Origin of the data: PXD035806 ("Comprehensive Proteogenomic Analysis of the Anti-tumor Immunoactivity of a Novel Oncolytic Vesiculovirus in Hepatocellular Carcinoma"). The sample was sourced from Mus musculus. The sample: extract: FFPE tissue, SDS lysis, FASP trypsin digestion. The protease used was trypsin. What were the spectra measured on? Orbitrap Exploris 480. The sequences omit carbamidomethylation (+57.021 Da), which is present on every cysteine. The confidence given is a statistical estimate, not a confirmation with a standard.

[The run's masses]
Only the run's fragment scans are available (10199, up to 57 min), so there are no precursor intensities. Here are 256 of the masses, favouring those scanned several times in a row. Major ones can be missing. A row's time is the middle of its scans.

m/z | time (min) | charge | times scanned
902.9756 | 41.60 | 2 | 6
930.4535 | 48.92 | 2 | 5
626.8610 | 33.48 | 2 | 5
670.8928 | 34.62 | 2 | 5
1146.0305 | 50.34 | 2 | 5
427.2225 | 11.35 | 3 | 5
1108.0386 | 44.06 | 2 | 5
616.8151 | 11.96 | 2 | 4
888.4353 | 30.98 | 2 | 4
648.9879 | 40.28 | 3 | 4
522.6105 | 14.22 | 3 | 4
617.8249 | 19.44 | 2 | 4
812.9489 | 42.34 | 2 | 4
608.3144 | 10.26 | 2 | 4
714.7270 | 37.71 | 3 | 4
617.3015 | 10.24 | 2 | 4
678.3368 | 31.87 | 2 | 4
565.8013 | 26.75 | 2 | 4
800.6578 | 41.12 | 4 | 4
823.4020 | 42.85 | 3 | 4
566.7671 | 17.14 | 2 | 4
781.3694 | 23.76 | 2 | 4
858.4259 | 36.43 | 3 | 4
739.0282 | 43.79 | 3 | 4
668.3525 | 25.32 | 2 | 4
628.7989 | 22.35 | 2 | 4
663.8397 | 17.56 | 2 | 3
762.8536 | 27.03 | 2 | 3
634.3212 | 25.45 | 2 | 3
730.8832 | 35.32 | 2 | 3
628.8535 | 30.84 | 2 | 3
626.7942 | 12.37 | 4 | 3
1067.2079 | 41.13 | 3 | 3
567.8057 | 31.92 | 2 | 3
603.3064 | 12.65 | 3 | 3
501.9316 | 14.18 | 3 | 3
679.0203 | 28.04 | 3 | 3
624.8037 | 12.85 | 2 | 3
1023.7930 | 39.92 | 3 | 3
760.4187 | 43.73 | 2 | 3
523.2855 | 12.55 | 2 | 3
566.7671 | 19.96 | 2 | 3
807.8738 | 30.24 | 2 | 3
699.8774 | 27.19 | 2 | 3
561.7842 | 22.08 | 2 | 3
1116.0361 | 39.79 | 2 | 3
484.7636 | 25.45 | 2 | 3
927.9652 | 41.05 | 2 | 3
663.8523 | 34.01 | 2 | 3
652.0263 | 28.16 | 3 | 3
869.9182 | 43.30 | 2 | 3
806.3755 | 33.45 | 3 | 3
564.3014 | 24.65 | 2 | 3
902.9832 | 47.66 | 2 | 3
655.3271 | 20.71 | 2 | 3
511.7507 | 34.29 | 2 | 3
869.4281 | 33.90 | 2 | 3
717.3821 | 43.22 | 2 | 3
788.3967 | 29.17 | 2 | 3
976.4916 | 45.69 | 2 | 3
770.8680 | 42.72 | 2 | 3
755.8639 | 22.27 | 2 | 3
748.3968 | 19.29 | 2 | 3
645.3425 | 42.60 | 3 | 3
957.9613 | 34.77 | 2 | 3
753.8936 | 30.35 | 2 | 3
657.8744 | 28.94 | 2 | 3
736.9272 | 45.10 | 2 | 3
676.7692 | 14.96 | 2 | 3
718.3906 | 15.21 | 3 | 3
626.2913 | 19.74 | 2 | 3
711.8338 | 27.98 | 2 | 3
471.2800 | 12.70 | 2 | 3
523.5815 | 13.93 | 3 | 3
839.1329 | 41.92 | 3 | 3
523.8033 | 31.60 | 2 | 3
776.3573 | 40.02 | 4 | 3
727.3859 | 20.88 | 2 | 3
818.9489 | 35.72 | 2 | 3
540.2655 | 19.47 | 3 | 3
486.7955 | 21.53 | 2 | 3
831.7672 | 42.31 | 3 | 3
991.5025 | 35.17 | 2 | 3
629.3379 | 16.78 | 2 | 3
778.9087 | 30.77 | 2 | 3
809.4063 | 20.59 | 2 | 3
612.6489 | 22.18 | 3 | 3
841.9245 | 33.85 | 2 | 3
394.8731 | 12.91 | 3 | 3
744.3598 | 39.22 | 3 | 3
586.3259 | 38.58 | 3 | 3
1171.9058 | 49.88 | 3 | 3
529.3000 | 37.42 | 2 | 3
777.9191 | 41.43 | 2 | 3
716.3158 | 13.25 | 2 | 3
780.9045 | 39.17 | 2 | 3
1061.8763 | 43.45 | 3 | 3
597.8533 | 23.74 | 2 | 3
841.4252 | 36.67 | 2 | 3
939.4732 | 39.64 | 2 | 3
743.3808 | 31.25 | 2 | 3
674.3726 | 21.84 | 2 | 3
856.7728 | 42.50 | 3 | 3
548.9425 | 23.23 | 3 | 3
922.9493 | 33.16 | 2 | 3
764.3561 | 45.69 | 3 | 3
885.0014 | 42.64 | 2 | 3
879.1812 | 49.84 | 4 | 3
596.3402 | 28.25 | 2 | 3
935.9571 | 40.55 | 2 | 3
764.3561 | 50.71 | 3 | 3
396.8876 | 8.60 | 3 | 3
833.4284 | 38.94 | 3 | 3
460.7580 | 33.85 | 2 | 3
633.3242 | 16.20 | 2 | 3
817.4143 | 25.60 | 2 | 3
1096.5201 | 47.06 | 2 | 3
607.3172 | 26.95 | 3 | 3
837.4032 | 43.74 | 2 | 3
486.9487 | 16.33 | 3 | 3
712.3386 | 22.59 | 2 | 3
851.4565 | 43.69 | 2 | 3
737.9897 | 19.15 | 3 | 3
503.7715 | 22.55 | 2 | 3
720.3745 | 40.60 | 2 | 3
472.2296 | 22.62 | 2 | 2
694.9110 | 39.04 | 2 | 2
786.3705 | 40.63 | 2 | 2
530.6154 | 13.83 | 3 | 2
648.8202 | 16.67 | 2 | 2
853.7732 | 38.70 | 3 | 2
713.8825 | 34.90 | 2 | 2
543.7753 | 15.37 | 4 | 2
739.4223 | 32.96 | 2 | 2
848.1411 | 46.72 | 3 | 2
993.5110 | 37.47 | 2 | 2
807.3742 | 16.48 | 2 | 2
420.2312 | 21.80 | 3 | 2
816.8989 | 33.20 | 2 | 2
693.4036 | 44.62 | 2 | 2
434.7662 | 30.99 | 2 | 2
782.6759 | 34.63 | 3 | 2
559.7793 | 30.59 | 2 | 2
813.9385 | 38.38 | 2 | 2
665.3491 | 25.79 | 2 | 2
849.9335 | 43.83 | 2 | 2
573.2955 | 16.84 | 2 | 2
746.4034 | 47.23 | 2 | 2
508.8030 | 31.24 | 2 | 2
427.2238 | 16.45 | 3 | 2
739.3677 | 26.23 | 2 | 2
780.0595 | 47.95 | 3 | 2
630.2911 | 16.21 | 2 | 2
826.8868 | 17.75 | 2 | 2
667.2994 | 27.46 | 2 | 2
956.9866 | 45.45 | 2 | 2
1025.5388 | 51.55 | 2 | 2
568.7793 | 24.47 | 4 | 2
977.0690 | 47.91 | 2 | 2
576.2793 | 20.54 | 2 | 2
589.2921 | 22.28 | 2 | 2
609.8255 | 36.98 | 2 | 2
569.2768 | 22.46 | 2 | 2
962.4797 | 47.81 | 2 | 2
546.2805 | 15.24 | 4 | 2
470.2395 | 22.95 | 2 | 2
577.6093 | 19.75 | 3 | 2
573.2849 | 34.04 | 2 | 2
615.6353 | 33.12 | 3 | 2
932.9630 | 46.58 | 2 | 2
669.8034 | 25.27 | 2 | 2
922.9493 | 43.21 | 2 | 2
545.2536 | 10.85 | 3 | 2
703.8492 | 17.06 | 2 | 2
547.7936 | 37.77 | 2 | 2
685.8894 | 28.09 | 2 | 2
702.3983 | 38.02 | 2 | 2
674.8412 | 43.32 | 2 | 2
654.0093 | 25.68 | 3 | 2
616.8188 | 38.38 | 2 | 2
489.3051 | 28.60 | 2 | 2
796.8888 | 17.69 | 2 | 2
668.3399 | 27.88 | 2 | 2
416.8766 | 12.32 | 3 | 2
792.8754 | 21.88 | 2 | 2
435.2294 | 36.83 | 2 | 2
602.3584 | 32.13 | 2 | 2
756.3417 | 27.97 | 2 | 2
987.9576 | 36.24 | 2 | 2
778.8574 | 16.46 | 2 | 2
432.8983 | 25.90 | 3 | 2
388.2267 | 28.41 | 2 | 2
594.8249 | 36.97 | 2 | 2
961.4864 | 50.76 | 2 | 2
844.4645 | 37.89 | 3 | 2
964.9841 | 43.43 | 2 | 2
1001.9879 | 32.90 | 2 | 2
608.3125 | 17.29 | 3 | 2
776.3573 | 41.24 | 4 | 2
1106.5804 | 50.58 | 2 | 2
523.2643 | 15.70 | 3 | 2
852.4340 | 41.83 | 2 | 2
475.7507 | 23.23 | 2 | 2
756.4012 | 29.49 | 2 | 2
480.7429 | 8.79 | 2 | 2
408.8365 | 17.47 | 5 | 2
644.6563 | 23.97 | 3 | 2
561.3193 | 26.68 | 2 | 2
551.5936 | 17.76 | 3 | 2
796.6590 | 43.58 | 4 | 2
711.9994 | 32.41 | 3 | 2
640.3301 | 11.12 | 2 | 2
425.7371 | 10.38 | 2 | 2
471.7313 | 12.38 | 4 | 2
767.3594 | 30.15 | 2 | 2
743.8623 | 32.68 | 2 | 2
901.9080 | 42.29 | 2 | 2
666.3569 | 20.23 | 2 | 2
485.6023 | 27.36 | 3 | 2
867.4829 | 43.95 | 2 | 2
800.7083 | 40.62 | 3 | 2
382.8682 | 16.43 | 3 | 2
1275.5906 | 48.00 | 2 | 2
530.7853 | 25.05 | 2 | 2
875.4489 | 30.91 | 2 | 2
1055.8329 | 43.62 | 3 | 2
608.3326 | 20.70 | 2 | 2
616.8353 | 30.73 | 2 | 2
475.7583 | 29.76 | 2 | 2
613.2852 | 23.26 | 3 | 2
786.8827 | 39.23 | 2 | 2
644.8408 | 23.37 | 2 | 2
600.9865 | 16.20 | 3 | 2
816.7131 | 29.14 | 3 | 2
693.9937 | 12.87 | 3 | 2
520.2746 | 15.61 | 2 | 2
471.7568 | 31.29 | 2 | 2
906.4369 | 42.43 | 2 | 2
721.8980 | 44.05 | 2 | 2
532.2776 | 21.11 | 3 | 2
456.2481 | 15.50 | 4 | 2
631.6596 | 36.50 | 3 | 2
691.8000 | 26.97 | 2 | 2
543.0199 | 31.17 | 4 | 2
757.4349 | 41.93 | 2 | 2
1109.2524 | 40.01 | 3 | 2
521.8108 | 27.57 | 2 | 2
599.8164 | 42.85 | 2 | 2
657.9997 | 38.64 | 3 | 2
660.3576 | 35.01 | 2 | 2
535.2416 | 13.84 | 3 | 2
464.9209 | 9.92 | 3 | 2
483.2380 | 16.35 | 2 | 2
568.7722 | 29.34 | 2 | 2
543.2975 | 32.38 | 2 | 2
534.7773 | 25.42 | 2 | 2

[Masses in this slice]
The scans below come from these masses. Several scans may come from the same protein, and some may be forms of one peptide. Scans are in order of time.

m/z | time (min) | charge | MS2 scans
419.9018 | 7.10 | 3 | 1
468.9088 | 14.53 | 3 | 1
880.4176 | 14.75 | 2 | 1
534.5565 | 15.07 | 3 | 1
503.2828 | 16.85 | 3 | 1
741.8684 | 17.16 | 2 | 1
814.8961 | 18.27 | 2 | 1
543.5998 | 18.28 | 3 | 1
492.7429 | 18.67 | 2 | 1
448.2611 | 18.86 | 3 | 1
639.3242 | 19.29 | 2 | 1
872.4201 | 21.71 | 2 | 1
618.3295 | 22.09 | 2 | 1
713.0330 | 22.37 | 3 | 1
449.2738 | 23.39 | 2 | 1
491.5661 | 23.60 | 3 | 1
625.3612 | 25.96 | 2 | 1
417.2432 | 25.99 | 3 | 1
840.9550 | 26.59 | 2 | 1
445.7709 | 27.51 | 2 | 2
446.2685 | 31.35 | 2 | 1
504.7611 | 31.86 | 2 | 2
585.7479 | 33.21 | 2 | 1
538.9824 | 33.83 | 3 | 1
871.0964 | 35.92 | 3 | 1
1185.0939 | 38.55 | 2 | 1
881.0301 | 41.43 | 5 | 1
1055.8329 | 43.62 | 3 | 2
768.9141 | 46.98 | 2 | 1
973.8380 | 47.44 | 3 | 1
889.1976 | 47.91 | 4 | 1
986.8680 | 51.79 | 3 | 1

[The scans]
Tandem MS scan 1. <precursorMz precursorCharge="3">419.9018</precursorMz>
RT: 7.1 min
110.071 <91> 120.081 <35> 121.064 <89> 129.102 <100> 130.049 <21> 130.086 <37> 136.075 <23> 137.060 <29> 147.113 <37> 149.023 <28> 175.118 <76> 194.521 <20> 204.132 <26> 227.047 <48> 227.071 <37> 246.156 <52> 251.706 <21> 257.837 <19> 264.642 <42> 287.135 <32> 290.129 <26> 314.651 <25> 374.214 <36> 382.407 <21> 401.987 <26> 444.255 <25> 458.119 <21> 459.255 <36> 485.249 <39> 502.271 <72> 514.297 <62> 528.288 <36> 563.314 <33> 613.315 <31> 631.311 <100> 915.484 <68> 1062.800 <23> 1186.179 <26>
Interpreted peaks: 175.118: y1 | 246.156: y2 | 287.135: int SQA | 374.214: y3 | 485.249: y4-NH3 | 502.271: y4 | 514.297: b5 | 631.311: y5
Peptide candidates:
* KVSQALEQQAR: firm
Protein: Bone marrow stromal antigen 2 (Bst2, Q8R2Q8)

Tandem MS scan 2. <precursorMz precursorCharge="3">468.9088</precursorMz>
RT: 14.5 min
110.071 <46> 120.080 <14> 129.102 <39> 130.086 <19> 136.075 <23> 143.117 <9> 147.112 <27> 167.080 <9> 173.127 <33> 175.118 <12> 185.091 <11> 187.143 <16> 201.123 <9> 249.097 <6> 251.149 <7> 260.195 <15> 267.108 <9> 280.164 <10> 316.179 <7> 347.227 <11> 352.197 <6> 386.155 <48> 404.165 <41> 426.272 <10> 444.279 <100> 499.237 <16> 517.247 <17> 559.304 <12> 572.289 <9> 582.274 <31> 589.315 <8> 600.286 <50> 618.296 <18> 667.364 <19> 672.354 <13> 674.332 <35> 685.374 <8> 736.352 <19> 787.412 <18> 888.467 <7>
Interpreted peaks: 110.071: imm. H | 129.102: y1-H2O | 130.086: y1-NH3 | 147.112: y1 | 167.080: int PS-H2O | 173.127: int SL-CO | 185.091: int PS | 201.123: int SL | 249.097: b2-H2O | 251.149: int HI | 260.195: y2 | 267.108: b2 | 347.227: y3 | 352.197: int HIT | 386.155: b3-H2O | 404.165: b3 | 426.272: y4-H2O | 444.279: y4 | 499.237: b4-H2O | 517.247: b4 | 559.304: y5 | 600.286: b5-H2O | 618.296: b5 | 674.332: y6 | 787.412: y7 | 888.467: y8
Peptide candidates:
* EHHITIDDPSLK: firm
Protein: Protein mono-ADP-ribosyltransferase PARP3 (Parp3, Q3ULW8)

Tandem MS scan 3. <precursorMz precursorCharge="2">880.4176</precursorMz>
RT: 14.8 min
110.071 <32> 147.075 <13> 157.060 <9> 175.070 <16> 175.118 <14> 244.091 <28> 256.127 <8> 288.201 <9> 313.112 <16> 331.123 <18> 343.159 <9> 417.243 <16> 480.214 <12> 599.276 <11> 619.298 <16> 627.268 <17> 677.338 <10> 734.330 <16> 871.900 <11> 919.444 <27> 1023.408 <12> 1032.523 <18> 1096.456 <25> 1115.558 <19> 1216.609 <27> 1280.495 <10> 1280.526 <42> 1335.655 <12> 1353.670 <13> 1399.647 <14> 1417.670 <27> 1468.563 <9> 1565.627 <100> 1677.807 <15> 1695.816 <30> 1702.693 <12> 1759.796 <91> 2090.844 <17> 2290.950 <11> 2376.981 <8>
Interpreted peaks: 110.071: imm. H | 175.118: y1 | 244.091: b2 | 288.201: y2 | 343.159: b3 | 417.243: y3 | 480.214: b4 | 871.900: precursor-NH3²⁺ | 919.444: y8 | 1032.523: y9 | 1096.456: b10-NH3 | 1115.558: y10-CH4SO | 1216.609: y11-CH4SO | 1353.670: y12-CH4SO | 1399.647: y12-H2O | 1417.670: y12
Peptide candidates:
* NEVHTM[Oxidation]LGQSTEEIR: firm
Protein: Apolipoprotein E (Apoe, P08226)
Probable second peptide in the scan: SSSSVTTSEAHPSTPCSSDDSDLER/3 at m/z 880.37, with 175.070: b2 | 619.298: y5 | 734.330: y6 | 1280.495: y11 | 1565.627: y14 | 1702.693: y15 | 2090.844: y19 | 2290.950: y21

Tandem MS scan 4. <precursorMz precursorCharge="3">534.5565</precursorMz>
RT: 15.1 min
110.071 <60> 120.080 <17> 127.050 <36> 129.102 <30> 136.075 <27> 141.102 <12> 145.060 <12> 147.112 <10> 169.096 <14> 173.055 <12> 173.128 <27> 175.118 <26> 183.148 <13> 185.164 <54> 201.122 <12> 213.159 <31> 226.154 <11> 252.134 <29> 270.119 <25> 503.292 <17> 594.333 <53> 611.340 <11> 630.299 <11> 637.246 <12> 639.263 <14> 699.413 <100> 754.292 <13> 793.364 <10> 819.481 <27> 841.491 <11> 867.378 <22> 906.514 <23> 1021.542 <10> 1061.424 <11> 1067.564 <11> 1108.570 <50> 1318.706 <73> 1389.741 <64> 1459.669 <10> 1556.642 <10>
Interpreted peaks: 110.071: imm. H | 120.080: imm. F | 127.050: y2-NH3²⁺ | 136.075: imm. Y | 145.060: a2 | 173.055: b2 | 270.119: y2 | 630.299: y5 | 637.246: int PNCHQ | 793.364: y6
Peptide candidates:
* GDPNCHQYFNVHN: good
Protein: Insulin-like growth factor-binding protein 1 (Igfbp1, P47876)
Probable second peptide in the scan: IVAPISDSPKPPPQR/3 at m/z 534.64, with 175.118: y1 | 213.159: b2 | 594.333: y5 | 819.481: y7 | 906.514: y8 | 1021.542: y9 | 1108.570: y10 | 1318.706: y12 | 1389.741: y13

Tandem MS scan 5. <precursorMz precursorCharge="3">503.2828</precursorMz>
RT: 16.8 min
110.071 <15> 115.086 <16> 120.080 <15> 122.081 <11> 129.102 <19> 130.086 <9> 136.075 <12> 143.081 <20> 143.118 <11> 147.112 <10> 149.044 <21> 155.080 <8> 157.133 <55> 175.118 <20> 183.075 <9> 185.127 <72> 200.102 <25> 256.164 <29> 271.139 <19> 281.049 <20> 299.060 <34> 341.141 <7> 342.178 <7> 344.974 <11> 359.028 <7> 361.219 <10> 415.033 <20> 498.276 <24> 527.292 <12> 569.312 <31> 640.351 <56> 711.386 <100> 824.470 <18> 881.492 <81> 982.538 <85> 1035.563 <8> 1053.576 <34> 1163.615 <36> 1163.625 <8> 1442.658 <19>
Interpreted peaks: 110.071: imm. H | 115.086: int AA-CO | 143.081: int AA | 157.133: a2 | 175.118: y1 | 185.127: b2 | 200.102: int AQ | 256.164: b3 | 271.139: int AAQ | 342.178: int AAAQ | 361.219: y3 | 498.276: y4 | 527.292: y11²⁺ | 569.312: y5 | 640.351: y6 | 711.386: y7 | 824.470: y8 | 881.492: y9 | 982.538: y10 | 1035.563: y11-H2O | 1053.576: y11 | 1163.625: y12-H2O
Peptide candidates:
* LAAAQATGLAAAHSVR: firm
Protein: Biogenesis of lysosome-related organelles complex 1 subunit 3 (Bloc1s3, Q5U5M8)

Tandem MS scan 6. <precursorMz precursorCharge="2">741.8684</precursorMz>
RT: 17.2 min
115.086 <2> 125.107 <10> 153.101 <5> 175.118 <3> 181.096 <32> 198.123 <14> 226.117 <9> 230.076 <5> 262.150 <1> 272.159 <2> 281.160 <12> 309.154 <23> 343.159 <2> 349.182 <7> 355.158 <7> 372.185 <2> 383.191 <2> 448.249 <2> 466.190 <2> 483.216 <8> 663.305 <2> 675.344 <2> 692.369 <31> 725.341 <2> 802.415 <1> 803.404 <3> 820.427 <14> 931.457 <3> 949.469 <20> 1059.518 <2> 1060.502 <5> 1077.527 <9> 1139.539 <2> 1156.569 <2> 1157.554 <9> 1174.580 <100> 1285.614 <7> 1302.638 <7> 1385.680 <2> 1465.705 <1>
Interpreted peaks: 175.118: y1 | 262.150: y2 | 931.457: b8-H2O | 949.469: b8 | 1059.518: b9-H2O | 1060.502: b9-NH3 | 1077.527: b9
Peptide candidates:
* [Acetyl]-SRQSSITFQSGSR: good

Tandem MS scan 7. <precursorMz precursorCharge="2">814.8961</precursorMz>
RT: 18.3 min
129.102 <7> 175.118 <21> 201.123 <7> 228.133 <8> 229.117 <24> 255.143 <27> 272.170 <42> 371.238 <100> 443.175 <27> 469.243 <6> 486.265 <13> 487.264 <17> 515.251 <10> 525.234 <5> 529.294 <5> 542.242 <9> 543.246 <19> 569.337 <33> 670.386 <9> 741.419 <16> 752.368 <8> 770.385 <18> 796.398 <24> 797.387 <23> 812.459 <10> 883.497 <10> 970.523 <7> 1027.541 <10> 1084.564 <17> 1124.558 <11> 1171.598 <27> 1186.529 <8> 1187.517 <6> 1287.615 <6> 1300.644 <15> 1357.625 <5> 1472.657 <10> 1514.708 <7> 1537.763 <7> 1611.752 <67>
Interpreted peaks: 175.118: y1 | 255.143: y2-NH3 | 272.170: y2 | 469.243: b4-NH3 | 486.265: b4 | 1357.625: b11
Peptide candidates:
* RSLEYYTVACNPR: good
Protein: Eosinophil cationic protein 2 (Ear2, P97425)

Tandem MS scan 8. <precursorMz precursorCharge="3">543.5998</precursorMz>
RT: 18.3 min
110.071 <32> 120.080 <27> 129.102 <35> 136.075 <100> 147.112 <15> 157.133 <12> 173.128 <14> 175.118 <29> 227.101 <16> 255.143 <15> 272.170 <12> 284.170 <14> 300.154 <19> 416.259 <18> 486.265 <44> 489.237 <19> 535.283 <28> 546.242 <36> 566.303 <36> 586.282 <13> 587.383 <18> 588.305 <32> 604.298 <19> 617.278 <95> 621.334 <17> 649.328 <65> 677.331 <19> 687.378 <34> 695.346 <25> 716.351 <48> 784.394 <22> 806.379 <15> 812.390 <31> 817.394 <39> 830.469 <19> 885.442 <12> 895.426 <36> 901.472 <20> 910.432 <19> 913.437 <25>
The same neutral mass as scan 7, in a different charge state and at about the same time. Shared peaks include that scan's b4, y1 and y2.
Interpreted peaks: 136.075: imm. Y | 175.118: y1 | 255.143: y2-NH3 | 272.170: y2 | 486.265: b4 | 546.242: y4 | 617.278: y5 | 621.334: a5 | 649.328: b5 | 716.351: y6 | 784.394: a6 | 812.390: b6 | 817.394: y7 | 885.442: a7 | 895.426: b7-H2O | 913.437: b7
Peptide candidates:
* RSLEYYTVACNPR: firm
Protein: Eosinophil cationic protein 2 (Ear2, P97425)

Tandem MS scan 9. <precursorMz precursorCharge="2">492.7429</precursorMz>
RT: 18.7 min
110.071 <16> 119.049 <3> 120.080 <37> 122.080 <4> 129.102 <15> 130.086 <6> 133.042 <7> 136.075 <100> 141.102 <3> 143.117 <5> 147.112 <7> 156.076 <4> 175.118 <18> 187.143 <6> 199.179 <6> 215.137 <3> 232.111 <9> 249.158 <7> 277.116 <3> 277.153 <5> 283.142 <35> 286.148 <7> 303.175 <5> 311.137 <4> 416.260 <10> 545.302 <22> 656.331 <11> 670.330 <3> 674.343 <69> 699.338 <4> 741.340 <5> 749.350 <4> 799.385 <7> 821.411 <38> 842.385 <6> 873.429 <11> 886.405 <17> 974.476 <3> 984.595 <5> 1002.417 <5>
Interpreted peaks: 120.080: imm. F | 136.075: imm. Y | 175.118: y1 | 277.116: int FE | 283.142: a2 | 286.148: y2-NH3 | 303.175: y2 | 311.137: b2 | 416.260: y3 | 545.302: y4 | 656.331: y5-H2O | 674.343: y5 | 821.411: y6
Peptide candidates:
* YFEEIQR: firm
Protein: Nuclear receptor coactivator 5 (Ncoa5, Q91W39)

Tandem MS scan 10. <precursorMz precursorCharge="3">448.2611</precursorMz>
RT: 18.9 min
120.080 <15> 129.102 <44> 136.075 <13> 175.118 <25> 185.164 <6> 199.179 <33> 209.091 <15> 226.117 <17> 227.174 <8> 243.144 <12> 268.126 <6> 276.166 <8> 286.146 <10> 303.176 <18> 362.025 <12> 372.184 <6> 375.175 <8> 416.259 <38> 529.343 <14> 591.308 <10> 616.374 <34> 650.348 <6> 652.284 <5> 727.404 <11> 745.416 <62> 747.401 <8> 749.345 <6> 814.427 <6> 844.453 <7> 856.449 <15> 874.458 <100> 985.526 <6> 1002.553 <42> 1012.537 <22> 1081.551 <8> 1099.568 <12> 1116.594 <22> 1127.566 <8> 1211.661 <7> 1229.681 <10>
Interpreted peaks: 175.118: y1 | 199.179: a2 | 227.174: b2 | 243.144: int NK | 286.146: y2-NH3 | 303.176: y2 | 372.184: int NKE | 416.259: y3 | 529.343: y4 | 616.374: y5 | 745.416: y6 | 814.427: b7 | 856.449: y7-H2O | 874.458: y7 | 985.526: y8-NH3 | 1002.553: y8 | 1099.568: y9-NH3 | 1116.594: y9 | 1211.661: y10-H2O | 1229.681: y10
Peptide candidates:
* ILNKEESLLQR: firm
Protein: Class II histocompatibility antigen, M beta 1 chain (H2-DMb1, P35737)

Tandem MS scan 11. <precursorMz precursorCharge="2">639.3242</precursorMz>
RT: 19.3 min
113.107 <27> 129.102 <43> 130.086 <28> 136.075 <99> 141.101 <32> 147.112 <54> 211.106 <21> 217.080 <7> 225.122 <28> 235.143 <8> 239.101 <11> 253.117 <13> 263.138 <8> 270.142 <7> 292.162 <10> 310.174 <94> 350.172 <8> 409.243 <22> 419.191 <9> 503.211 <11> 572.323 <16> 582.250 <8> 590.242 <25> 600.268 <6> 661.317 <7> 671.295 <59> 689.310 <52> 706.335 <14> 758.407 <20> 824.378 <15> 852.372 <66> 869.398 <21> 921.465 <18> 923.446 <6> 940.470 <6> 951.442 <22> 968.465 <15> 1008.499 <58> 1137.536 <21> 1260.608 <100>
Interpreted peaks: 129.102: y1-H2O | 130.086: y1-NH3 | 147.112: y1 | 310.174: b3-H2O | 409.243: b4-H2O | 671.295: b6-H2O | 689.310: b6
Peptide candidates:
* LVDVM[Oxidation]DVNTQK: tentative
Protein: Lysine-specific demethylase 2B (Kdm2b, Q6P1G2), if the peptide is right

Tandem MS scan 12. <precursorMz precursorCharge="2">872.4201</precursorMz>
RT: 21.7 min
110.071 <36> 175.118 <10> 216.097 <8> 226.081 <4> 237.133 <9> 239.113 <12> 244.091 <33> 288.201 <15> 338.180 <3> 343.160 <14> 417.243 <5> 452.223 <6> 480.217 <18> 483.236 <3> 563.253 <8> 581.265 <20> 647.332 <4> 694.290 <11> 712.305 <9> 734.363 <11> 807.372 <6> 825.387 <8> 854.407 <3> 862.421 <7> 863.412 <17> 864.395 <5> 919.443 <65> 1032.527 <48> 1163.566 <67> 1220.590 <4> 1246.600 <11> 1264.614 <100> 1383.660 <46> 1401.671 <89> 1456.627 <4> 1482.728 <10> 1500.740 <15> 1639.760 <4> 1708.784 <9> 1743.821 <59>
Compared with scan 3, the neutral mass is about 15.99 Da lighter. The peaks in common include scan 3's b2, b3, b4, y1, y2, y3, y8 and y9. Shifted by that mass: scan 3's y12 to 1401.671.
Interpreted peaks: 110.071: imm. H | 175.118: y1 | 216.097: a2 | 226.081: b2-H2O | 237.133: int VH | 239.113: int HT | 244.091: b2 | 288.201: y2 | 338.180: int VHT | 343.160: b3 | 417.243: y3 | 452.223: a4 | 480.217: b4 | 483.236: int HTML | 563.253: b5-H2O | 581.265: b5 | 647.332: y5 | 694.290: b6-H2O | 712.305: b6 | 734.363: y6 | 807.372: b7-H2O | 825.387: b7 | 862.421: y7 | 863.412: precursor-H2O²⁺ | 864.395: b8-H2O | 919.443: y8 | 1032.527: y9 | 1163.566: y10 | 1246.600: y11-H2O | 1264.614: y11 | 1383.660: y12-H2O | 1401.671: y12 | 1456.627: b13 | 1482.728: y13-H2O | 1500.740: y13 | 1743.821: precursor
Peptide candidates:
* NEVHTMLGQSTEEIR: firm
Protein: Apolipoprotein E (Apoe, P08226)

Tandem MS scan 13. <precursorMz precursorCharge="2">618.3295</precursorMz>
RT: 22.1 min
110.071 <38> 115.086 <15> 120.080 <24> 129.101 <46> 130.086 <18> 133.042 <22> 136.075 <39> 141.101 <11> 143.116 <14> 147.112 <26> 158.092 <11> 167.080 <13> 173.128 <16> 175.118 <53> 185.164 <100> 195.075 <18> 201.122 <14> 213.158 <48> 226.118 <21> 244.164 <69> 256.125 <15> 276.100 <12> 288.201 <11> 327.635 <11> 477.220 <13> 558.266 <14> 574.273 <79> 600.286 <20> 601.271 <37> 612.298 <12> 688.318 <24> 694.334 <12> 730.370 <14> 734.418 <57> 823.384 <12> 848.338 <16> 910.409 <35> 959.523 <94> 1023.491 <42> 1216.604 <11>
Interpreted peaks: 129.101: y1-H2O | 130.086: y1-NH3 | 136.075: imm. Y | 147.112: y1 | 185.164: a2 | 213.158: b2 | 244.164: y2 | 694.334: y6 | 823.384: y7 | 910.409: y8 | 1023.491: y9
Peptide candidates:
* VILSEAYTDPK: firm
Protein: Tumor necrosis factor receptor type 1-associated DEATH domain protein (Tradd, Q3U0V2)

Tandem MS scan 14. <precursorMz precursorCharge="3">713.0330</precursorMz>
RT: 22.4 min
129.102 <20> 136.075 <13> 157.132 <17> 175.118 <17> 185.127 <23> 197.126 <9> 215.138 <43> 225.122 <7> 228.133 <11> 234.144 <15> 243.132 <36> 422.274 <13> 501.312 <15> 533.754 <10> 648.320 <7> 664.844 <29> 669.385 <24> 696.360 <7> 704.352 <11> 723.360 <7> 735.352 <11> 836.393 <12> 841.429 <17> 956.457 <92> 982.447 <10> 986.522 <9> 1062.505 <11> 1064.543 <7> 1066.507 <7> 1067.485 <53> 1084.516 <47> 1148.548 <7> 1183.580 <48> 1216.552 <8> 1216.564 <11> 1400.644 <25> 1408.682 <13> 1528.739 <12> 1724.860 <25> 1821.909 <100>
Interpreted peaks: 129.102: y1-H2O | 157.132: a2 | 185.127: b2 | 234.144: y2 | 422.274: int PPVK | 648.320: y6 | 735.352: y7 | 836.393: y8 | 1216.564: y12 | 1400.644: y14 | 1528.739: y15 | 1724.860: y17 | 1821.909: y18
Peptide candidates:
* ALMPPVKPSPGPETSAVEDSK: firm
Protein: Pleckstrin homology domain-containing family O member 2 (Plekho2, Q8K124)

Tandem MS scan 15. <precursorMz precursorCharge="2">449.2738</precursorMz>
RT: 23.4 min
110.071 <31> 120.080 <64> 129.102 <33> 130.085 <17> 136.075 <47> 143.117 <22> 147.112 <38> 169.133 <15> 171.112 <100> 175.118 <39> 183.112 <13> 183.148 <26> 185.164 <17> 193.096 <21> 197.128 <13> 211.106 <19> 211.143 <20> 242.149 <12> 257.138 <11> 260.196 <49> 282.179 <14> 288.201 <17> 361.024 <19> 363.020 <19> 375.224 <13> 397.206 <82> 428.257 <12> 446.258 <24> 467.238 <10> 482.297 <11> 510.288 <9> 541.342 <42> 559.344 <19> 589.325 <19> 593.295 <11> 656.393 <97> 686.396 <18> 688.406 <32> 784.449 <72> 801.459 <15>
Interpreted peaks: 129.102: y1-H2O | 130.085: y1-NH3 | 143.117: a2 | 147.112: y1 | 171.112: b2 | 183.148: int PL-CO | 211.143: int PL | 242.149: b3 | 260.196: y2 | 282.179: int APL | 375.224: y3 | 397.206: int PLAD | 446.258: y4 | 510.288: int PLADI | 559.344: y5 | 656.393: y6 | 784.449: y8
Peptide candidates:
* LGAPLADIK: firm
Protein: Interferon gamma inducible protein 47 (Ifi47, Q99M59)

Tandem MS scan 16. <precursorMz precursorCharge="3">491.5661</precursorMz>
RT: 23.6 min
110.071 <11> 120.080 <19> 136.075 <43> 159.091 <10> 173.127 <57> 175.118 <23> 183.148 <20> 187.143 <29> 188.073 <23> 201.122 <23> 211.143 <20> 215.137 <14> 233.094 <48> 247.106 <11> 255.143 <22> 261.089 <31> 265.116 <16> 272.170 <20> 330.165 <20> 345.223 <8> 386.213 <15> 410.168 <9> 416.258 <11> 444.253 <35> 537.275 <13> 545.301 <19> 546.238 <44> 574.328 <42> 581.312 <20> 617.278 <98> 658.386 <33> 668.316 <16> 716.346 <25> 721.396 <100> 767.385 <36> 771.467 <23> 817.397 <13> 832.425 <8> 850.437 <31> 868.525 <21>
Relative to scan 8, the neutral mass is about 156.10 Da lighter. Recurring here: scan 8's y1, y2, y4, y5, y6 and y7. Moved by the same mass: that scan's b4 to 330.165 (b3 here).
Interpreted peaks: 136.075: imm. Y | 173.127: a2 | 175.118: y1 | 201.122: b2 | 255.143: y2-NH3 | 272.170: y2 | 330.165: b3 | 386.213: y3 | 546.238: y4 | 617.278: y5 | 716.346: y6 | 817.397: y7
Peptide candidates:
* SLEYYTVACNPR: firm
Protein: Eosinophil cationic protein 2 (Ear2, P97425)

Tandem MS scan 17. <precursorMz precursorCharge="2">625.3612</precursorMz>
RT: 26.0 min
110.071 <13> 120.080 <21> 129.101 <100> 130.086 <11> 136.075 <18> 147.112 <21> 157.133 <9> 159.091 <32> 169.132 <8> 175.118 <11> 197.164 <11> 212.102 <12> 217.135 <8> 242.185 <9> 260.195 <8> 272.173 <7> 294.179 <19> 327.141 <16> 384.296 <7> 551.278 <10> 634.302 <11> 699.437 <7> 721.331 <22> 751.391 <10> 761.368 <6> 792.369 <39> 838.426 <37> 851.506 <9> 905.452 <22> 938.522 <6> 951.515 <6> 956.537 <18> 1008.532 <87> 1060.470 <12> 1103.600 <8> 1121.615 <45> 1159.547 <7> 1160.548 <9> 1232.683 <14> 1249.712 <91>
Interpreted peaks: 120.080: imm. F | 129.101: y1-H2O | 130.086: y1-NH3 | 147.112: y1 | 242.185: b2 | 294.179: y2 | 551.278: y4 | 699.437: b7 | 751.391: y6 | 838.426: y7 | 938.522: b9-H2O | 951.515: y8 | 956.537: b9 | 1008.532: y9 | 1103.600: b10 | 1121.615: y10 | 1249.712: precursor
Peptide candidates:
* KLGISSLQEFK: firm
Protein: Tumor protein D52 (Tpd52, Q62393)

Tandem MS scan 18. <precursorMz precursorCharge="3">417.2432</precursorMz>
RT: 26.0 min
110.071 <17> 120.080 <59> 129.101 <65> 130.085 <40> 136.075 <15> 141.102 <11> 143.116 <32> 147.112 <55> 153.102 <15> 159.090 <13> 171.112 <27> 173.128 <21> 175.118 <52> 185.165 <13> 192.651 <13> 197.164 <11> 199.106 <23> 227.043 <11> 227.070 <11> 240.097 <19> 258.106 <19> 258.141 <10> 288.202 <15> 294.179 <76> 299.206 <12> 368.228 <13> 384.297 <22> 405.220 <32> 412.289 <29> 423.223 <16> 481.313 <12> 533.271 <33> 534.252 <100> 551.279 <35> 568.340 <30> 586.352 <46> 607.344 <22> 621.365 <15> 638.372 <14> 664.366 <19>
The same neutral mass as scan 17, at another charge and at about the same time. The peaks in common include scan 17's y1, y2 and y4.
Interpreted peaks: 120.080: imm. F | 129.101: y1-H2O | 130.085: y1-NH3 | 141.102: b3-H2O²⁺ | 143.116: int LG-CO | 147.112: y1 | 171.112: int LG | 240.097: int QE-H2O | 258.106: int QE | 258.141: int GIS | 294.179: y2 | 299.206: b3 | 384.297: a4 | 412.289: b4 | 423.223: y3 | 481.313: b5-H2O | 533.271: y4-H2O | 534.252: y4-NH3 | 551.279: y4 | 568.340: b6-H2O | 586.352: b6 | 664.366: y5
Peptide candidates:
* KLGISSLQEFK: firm
Protein: Tumor protein D52 (Tpd52, Q62393)

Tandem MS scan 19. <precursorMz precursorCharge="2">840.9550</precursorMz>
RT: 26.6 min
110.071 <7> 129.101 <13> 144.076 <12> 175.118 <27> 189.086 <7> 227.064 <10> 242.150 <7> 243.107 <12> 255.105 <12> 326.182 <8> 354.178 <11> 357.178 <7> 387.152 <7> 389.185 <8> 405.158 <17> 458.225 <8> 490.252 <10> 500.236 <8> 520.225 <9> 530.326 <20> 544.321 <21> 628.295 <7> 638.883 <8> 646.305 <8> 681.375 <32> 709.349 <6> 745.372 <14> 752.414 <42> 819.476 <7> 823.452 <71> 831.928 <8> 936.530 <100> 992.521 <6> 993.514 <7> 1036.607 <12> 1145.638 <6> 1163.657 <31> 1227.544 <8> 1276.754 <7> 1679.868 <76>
Interpreted peaks: 110.071: imm. H | 175.118: y1 | 189.086: b2 | 242.150: int LQ | 357.178: int DLQ | 387.152: b4-H2O | 405.158: b4 | 458.225: int TDLQ | 500.236: b5-H2O | 544.321: y5 | 628.295: b6-H2O | 638.883: y12²⁺ | 646.305: b6 | 681.375: y6 | 745.372: b7 | 752.414: y7 | 823.452: y8 | 936.530: y9 | 1163.657: y11 | 1276.754: y12
Peptide candidates:
* TSTDLQVLAAHGAQIR: firm
Protein: 5'-3' exonuclease PLD4 (Pld4, Q8BG07)

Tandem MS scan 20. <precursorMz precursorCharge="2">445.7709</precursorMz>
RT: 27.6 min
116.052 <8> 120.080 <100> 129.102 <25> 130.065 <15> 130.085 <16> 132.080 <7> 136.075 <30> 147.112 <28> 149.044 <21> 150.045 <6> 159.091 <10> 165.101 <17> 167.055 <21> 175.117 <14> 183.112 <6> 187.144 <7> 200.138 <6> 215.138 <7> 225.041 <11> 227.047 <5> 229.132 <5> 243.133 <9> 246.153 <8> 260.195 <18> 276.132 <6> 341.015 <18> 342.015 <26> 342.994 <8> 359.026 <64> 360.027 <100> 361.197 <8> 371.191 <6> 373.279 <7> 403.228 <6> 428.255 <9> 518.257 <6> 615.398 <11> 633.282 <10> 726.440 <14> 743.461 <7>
Interpreted peaks: 120.080: imm. F | 129.102: y1-H2O | 130.085: y1-NH3 | 147.112: y1 | 260.195: y2 | 276.132: b2 | 371.191: int QEL | 373.279: y3 | 518.257: b4 | 615.398: y5 | 726.440: y6-NH3 | 743.461: y6
Peptide candidates:
* FQELLLK: firm
Protein: PIH1 domain-containing protein 1 (Pih1d1, Q9CQJ2)

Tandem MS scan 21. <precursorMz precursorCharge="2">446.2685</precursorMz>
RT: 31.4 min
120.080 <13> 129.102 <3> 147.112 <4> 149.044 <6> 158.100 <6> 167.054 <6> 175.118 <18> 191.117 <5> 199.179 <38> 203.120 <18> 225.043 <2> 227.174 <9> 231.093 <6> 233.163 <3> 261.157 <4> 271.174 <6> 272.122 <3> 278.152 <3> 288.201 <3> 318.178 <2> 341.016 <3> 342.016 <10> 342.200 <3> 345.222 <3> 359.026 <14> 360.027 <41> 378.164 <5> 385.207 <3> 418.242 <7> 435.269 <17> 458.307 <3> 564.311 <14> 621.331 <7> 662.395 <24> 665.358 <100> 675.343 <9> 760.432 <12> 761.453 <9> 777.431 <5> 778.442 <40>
Interpreted peaks: 120.080: imm. F | 175.118: y1 | 199.179: a2 | 227.174: b2 | 233.163: int FL-CO | 261.157: int FL | 271.174: y2-NH3 | 288.201: y2 | 378.164: int TEF | 418.242: y3-NH3 | 435.269: y3 | 564.311: y4 | 665.358: y5 | 760.432: y6-H2O | 778.442: y6
Peptide candidates:
* ILTEFLR: firm
Protein: Protein Niban 2 (Niban2, Q8R1F1)

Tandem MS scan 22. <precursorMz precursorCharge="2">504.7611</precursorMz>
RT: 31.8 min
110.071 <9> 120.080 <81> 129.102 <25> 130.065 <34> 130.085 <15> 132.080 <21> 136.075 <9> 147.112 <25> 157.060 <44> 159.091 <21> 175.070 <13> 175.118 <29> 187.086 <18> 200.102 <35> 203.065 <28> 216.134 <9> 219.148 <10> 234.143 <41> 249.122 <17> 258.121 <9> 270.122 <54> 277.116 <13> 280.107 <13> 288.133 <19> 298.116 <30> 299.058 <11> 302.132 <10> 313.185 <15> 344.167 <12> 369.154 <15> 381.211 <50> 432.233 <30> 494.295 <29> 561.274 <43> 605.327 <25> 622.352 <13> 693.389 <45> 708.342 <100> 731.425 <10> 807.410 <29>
Interpreted peaks: 120.080: imm. F | 129.102: y1-H2O | 130.085: y1-NH3 | 147.112: y1 | 159.091: imm. W | 216.134: y2-H2O | 234.143: y2 | 288.133: a2 | 298.116: b2-H2O | 313.185: int AQI | 369.154: b3-H2O | 381.211: y3 | 494.295: y4 | 605.327: y5-NH3 | 622.352: y5 | 693.389: y6
Peptide candidates:
* EWAQIFSK: firm
Protein: Phospholipase B-like 1 (Plbd1, Q8VCI0)

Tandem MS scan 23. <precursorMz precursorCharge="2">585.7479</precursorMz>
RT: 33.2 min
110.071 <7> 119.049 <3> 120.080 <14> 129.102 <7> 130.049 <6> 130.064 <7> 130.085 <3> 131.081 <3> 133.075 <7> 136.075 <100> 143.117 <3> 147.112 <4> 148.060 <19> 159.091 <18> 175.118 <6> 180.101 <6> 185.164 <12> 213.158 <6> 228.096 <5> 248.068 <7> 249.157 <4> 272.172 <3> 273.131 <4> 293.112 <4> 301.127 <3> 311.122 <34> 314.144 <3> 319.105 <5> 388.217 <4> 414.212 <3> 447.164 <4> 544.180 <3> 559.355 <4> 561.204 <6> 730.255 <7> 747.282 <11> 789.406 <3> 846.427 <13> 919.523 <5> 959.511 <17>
Interpreted peaks: 130.049: y1-H2O | 136.075: imm. Y | 148.060: y1 | 159.091: imm. W | 248.068: b2 | 273.131: int NW-CO | 293.112: y2-H2O | 301.127: int NW | 311.122: y2 | 314.144: int AQN | 319.105: b3 | 414.212: int NWI | 447.164: b4 | 544.180: b5-NH3 | 561.204: b5 | 730.255: b6-NH3 | 747.282: b6
Peptide candidates:
* SCAQNWIYE: firm
Protein: Nucleoside diphosphate kinase A (Nme1, P15532)

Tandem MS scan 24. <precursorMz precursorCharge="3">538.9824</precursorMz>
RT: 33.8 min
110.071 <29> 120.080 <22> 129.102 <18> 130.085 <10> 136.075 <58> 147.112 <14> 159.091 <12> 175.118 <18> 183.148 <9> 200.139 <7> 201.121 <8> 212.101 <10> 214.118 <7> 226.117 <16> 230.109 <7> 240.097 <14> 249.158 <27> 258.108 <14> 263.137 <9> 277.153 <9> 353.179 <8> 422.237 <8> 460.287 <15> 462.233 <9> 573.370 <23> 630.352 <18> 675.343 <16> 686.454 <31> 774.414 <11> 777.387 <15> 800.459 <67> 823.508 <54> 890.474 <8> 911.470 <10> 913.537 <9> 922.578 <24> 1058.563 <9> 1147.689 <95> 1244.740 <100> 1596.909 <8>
Interpreted peaks: 110.071: imm. H | 175.118: y1 | 226.117: int PQ | 230.109: a2 | 240.097: b2-H2O | 258.108: b2 | 353.179: b3-H2O | 422.237: int PPQV | 460.287: y4 | 573.370: y5 | 675.343: b6-H2O | 686.454: y6 | 774.414: b7-H2O | 823.508: y7 | 911.470: b8-H2O | 922.578: y8 | 1147.689: y10 | 1244.740: y11
Peptide candidates:
* QELPPQVHLLTLAR: firm
Protein: Lysosomal alpha-mannosidase (Man2b1, O09159)

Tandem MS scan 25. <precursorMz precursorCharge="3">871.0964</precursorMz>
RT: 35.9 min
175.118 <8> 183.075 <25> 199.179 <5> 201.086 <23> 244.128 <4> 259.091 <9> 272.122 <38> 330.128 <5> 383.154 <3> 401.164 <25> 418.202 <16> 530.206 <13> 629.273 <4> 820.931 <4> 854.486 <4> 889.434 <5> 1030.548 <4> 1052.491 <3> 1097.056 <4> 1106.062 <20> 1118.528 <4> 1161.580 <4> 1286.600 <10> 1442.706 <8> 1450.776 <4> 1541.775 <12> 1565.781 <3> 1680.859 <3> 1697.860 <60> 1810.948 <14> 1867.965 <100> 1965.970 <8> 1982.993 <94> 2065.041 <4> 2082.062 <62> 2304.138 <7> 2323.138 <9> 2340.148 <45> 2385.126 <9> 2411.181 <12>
Interpreted peaks: 175.118: y1 | 183.075: b2-H2O | 201.086: b2 | 244.128: a3 | 259.091: int EE | 272.122: b3 | 330.128: int AEE | 383.154: b4-H2O | 401.164: b4 | 418.202: y3 | 530.206: b5 | 629.273: b6 | 820.931: y14²⁺ | 889.434: y8 | 1052.491: y9 | 1097.056: y20-H2O²⁺ | 1106.062: y20²⁺ | 1161.580: y21-H2O²⁺ | 1286.600: y11 | 1442.706: y12 | 1541.775: y13 | 1697.860: y15 | 1810.948: y16 | 1867.965: y17 | 1965.970: b19 | 1982.993: y18 | 2065.041: y19-NH3 | 2082.062: y19 | 2340.148: y21 | 2411.181: y22
Peptide candidates:
* [Acetyl]-SAAEEVDGLGVVRPHYGSVLDNER: firm
Protein: Ras GTPase-activating-like protein IQGAP1 (Iqgap1, Q9JKF1)

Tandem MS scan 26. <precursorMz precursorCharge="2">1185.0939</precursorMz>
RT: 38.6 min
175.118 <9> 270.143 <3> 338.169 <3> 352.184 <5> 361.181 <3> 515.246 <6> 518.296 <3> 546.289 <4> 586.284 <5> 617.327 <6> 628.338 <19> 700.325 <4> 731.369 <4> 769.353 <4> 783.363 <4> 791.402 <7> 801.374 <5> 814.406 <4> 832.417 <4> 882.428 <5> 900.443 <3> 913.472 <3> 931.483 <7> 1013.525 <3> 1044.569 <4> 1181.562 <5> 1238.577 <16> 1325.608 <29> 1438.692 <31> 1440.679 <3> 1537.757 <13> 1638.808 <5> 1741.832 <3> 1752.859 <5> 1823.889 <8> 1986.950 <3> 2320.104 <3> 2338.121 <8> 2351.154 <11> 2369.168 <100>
Interpreted peaks: 175.118: y1 | 801.374: b8-NH3 | 913.472: b9-H2O | 931.483: b9 | 1238.577: y11 | 1438.692: y13 | 2369.168: precursor
Peptide candidates:
* FLDSNALGLTVAALSSYDPQMR: tentative
Protein: Nucleolar pre-ribosomal-associated protein 1 (Urb1, Q571H0), if the peptide is right

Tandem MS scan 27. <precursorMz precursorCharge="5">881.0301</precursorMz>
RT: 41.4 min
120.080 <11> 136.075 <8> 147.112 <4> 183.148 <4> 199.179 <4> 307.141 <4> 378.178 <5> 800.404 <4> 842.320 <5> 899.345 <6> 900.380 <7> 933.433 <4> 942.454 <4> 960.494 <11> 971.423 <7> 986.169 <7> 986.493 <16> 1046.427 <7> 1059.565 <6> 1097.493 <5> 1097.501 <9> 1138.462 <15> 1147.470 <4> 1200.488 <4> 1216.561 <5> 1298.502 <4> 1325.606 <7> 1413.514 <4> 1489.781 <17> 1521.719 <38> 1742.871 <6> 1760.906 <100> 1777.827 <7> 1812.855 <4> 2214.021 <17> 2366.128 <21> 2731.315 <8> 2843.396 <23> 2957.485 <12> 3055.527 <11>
Interpreted peaks: 120.080: imm. F | 136.075: imm. Y | 147.112: y1 | 307.141: y2 | 378.178: y3 | 800.404: y7 | 842.320: b8 | 899.345: b9 | 933.433: y17-H2O²⁺ | 942.454: y17²⁺ | 986.169: y27³⁺ | 1046.427: b10 | 1097.501: y9 | 1147.470: b11 | 1200.488: b12-H2O | 1325.606: y11 | 1521.719: y13 | 1742.871: y32-H2O²⁺ | 1812.855: y16 | 2366.128: y22 | 2843.396: y26 | 3055.527: y28
Peptide candidates:
* NDPPM[Oxidation]EAAGFTAQVIILNHPGQISAGYAPVLDCHTAHIACK: good

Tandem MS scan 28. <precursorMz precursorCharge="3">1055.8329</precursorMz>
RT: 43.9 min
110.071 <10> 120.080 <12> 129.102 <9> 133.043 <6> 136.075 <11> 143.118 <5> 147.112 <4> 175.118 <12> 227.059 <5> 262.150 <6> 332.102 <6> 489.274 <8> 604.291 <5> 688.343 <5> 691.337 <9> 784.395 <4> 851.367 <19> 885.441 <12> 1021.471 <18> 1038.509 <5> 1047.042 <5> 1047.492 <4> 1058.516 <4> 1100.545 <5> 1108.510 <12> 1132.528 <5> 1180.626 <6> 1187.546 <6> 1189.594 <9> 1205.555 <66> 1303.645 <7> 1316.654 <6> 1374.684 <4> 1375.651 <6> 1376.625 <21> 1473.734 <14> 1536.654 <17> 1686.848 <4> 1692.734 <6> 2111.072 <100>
Interpreted peaks: 110.071: imm. H | 120.080: imm. F | 133.043: imm. C(cam) | 143.118: a2 | 175.118: y1 | 262.150: y2 | 332.102: int CGN | 489.274: y4 | 691.337: y6 | 851.367: y7 | 1021.471: y9 | 1100.545: b10-H2O | 1108.510: y10 | 1132.528: y22-H2O²⁺ | 1187.546: y11-H2O | 1189.594: b11 | 1205.555: y11 | 1303.645: b12 | 1374.684: b13 | 1376.625: y13 | 1473.734: b14 | 1536.654: y14 | 1692.734: y16
Peptide candidates:
* GLNTFLHTSFANAVGVCGNPSGLCSDNISR: good
Protein: Eosinophil cationic protein 2 (Ear2, P97425) (or a close relative)

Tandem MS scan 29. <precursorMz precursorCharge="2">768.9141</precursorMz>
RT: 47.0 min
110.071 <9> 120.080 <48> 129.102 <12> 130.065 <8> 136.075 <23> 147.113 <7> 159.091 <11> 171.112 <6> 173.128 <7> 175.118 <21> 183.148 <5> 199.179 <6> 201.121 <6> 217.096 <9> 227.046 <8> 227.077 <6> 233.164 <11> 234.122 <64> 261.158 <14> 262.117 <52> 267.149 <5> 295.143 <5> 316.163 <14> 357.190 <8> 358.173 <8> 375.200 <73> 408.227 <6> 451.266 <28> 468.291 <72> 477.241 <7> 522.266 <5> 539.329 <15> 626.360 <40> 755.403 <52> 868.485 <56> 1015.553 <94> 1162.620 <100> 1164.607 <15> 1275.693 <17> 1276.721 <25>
Interpreted peaks: 120.080: imm. F | 175.118: y1 | 233.164: int FL-CO | 234.122: a2 | 261.158: int FL | 262.117: b2 | 267.149: int FF-CO | 295.143: int FF | 357.190: b3-H2O | 358.173: b3-NH3 | 375.200: b3 | 408.227: int FLF | 451.266: y4-NH3 | 468.291: y4 | 522.266: b4 | 539.329: y5 | 626.360: y6 | 755.403: y7 | 868.485: y8 | 1015.553: y9 | 1162.620: y10 | 1275.693: y11
Peptide candidates:
* NFLFFLESAPPVR: firm
Protein: Indoleamine 2,3-dioxygenase 1 (Ido1, P28776)

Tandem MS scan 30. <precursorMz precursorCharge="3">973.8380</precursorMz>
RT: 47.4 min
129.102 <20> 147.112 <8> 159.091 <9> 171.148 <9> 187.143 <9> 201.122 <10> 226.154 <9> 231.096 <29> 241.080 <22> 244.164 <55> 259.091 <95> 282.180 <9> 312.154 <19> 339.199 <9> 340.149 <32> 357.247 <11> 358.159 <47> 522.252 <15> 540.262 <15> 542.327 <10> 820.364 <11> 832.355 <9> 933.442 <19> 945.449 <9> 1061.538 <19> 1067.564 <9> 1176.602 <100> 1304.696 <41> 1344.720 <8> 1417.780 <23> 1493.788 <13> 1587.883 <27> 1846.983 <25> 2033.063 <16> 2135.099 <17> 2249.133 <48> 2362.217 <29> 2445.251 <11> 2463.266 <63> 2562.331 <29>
Interpreted peaks: 129.102: y1-H2O | 147.112: y1 | 159.091: imm. W | 201.122: int VT | 226.154: y2-H2O | 231.096: a2 | 241.080: b2-H2O | 244.164: y2 | 259.091: b2 | 339.199: int QLP | 340.149: b3-H2O | 357.247: y3 | 358.159: b3 | 540.262: b5-H2O | 542.327: y5 | 1061.538: y9-H2O | 1067.564: y18²⁺ | 1176.602: y10 | 1304.696: y11 | 1417.780: y12 | 1587.883: y14 | 1846.983: y16 | 2033.063: y17 | 2249.133: y19 | 2362.217: y20 | 2445.251: y21-H2O | 2463.266: y21 | 2562.331: y22
Peptide candidates:
* EEVVTIDTWMQGLLKPTCLYGQLPK: firm
Protein: Glutathione S-transferase P 1 (Gstp1, P19157) (or a close relative)

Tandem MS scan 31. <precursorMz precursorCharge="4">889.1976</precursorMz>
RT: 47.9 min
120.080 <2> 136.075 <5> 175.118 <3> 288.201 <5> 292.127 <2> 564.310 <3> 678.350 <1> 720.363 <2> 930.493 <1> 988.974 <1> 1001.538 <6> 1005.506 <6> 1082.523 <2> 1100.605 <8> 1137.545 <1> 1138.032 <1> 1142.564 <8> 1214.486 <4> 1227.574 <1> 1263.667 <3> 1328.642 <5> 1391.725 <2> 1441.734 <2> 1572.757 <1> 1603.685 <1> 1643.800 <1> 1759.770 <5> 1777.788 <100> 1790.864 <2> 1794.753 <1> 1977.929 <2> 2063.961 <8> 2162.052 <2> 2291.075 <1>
Interpreted peaks: 120.080: imm. F | 136.075: imm. Y | 175.118: y1 | 288.201: y2 | 678.350: y6 | 720.363: b6 | 930.493: b8 | 988.974: y18²⁺ | 1001.538: b9 | 1005.506: y10 | 1100.605: b10 | 1137.545: y21-NH3²⁺ | 1142.564: y11 | 1227.574: y22²⁺ | 1263.667: b11 | 1328.642: y12 | 1391.725: b12 | 1441.734: y13 | 1572.757: y14 | 1643.800: y15 | 1790.864: y16 | 2063.961: y19 | 2291.075: y21
Peptide candidates:
* DKHPELPLAVYQVSGEFAMLWHGAQAGAFDLR: firm
Protein: Delta-aminolevulinic acid dehydratase (Alad, P10518)

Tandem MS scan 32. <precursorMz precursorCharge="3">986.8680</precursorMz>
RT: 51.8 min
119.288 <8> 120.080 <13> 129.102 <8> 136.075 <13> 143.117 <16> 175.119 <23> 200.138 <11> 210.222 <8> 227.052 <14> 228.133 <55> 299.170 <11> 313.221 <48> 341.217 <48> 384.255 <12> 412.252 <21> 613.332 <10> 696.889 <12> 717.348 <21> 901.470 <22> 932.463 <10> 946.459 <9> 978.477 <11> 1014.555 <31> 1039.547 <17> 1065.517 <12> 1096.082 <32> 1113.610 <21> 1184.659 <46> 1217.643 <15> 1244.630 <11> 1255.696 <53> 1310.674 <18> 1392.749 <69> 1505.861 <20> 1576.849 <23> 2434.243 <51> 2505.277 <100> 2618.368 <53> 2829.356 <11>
Interpreted peaks: 143.117: a2 | 175.119: y1 | 200.138: a3 | 228.133: b3 | 299.170: int LAN | 313.221: a4 | 341.217: b4 | 412.252: int ILAN | 696.889: y13²⁺ | 717.348: y6 | 901.470: y8 | 1014.555: y9 | 1039.547: y20²⁺ | 1096.082: y21²⁺ | 1113.610: y10 | 1184.659: y11 | 1217.643: y23²⁺ | 1244.630: y24-NH3²⁺ | 1255.696: y12 | 1392.749: y13 | 1505.861: y14 | 2434.243: y23 | 2505.277: y24 | 2618.368: y25
Peptide candidates:
* IGGILANELSVDEAALHAAVIAINEAIDR: firm
Protein: Ras GTPase-activating-like protein IQGAP1 (Iqgap1, Q9JKF1)

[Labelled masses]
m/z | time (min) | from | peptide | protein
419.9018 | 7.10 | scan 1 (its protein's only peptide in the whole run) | KVSQALEQQAR | Bst2 (rests on one peptide)
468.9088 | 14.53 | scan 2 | EHHITIDDPSLK | Parp3
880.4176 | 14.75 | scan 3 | NEVHTM[Oxidation]LGQSTEEIR | Apoe
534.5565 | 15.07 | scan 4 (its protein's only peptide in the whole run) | GDPNCHQYFNVHN | Igfbp1 (rests on one peptide)
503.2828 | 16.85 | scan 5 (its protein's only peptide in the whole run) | LAAAQATGLAAAHSVR | Bloc1s3 (rests on one peptide)
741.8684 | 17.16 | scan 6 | [Acetyl]-SRQSSITFQSGSR | -
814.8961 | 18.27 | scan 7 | RSLEYYTVACNPR | Ear2
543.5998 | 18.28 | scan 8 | RSLEYYTVACNPR | Ear2
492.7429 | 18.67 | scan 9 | YFEEIQR | Ncoa5
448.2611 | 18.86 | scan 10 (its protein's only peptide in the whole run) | ILNKEESLLQR | H2-DMb1 (rests on one peptide)
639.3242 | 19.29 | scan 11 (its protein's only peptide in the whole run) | LVDVM[Oxidation]DVNTQK (uncertain) | Kdm2b, if the peptide is right (rests on one peptide)
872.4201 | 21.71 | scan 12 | NEVHTMLGQSTEEIR | Apoe
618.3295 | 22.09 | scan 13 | VILSEAYTDPK | Tradd
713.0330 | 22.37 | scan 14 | ALMPPVKPSPGPETSAVEDSK | Plekho2
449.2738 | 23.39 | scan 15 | LGAPLADIK | Ifi47
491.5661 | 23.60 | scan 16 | SLEYYTVACNPR | Ear2
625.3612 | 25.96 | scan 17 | KLGISSLQEFK | Tpd52
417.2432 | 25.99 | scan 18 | KLGISSLQEFK | Tpd52
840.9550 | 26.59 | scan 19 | TSTDLQVLAAHGAQIR | Pld4
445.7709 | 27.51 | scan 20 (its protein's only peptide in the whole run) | FQELLLK | Pih1d1 (rests on one peptide)
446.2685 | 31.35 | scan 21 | ILTEFLR | Niban2
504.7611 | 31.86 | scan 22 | EWAQIFSK | Plbd1
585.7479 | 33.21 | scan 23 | SCAQNWIYE | Nme1
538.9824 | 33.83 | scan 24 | QELPPQVHLLTLAR | Man2b1
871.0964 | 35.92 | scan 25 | [Acetyl]-SAAEEVDGLGVVRPHYGSVLDNER | Iqgap1
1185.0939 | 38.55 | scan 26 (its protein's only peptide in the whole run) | FLDSNALGLTVAALSSYDPQMR (uncertain) | Urb1, if the peptide is right (rests on one peptide)
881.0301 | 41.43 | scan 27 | NDPPM[Oxidation]EAAGFTAQVIILNHPGQISAGYAPVLDCHTAHIACK | -
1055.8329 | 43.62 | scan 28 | GLNTFLHTSFANAVGVCGNPSGLCSDNISR | Ear2 (or a close relative)
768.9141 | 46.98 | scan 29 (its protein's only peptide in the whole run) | NFLFFLESAPPVR | Ido1 (rests on one peptide)
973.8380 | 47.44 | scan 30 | EEVVTIDTWMQGLLKPTCLYGQLPK | Gstp1 (or a close relative)
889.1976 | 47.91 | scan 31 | DKHPELPLAVYQVSGEFAMLWHGAQAGAFDLR | Alad
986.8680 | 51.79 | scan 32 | IGGILANELSVDEAALHAAVIAINEAIDR | Iqgap1

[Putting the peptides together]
- Scans 7, 8, 16 and 28: 3 peptides of Eosinophil cationic protein 2 (Ear2, P97425). These scans cover residues 63-92 and 125-137 of its 156 residues. 1 of the peptides could also come from a close relative.
- Scans 25 and 32: 2 peptides of Ras GTPase-activating-like protein IQGAP1 (Iqgap1, Q9JKF1). These scans cover residues 2-25 and 202-230 of its 1657 residues.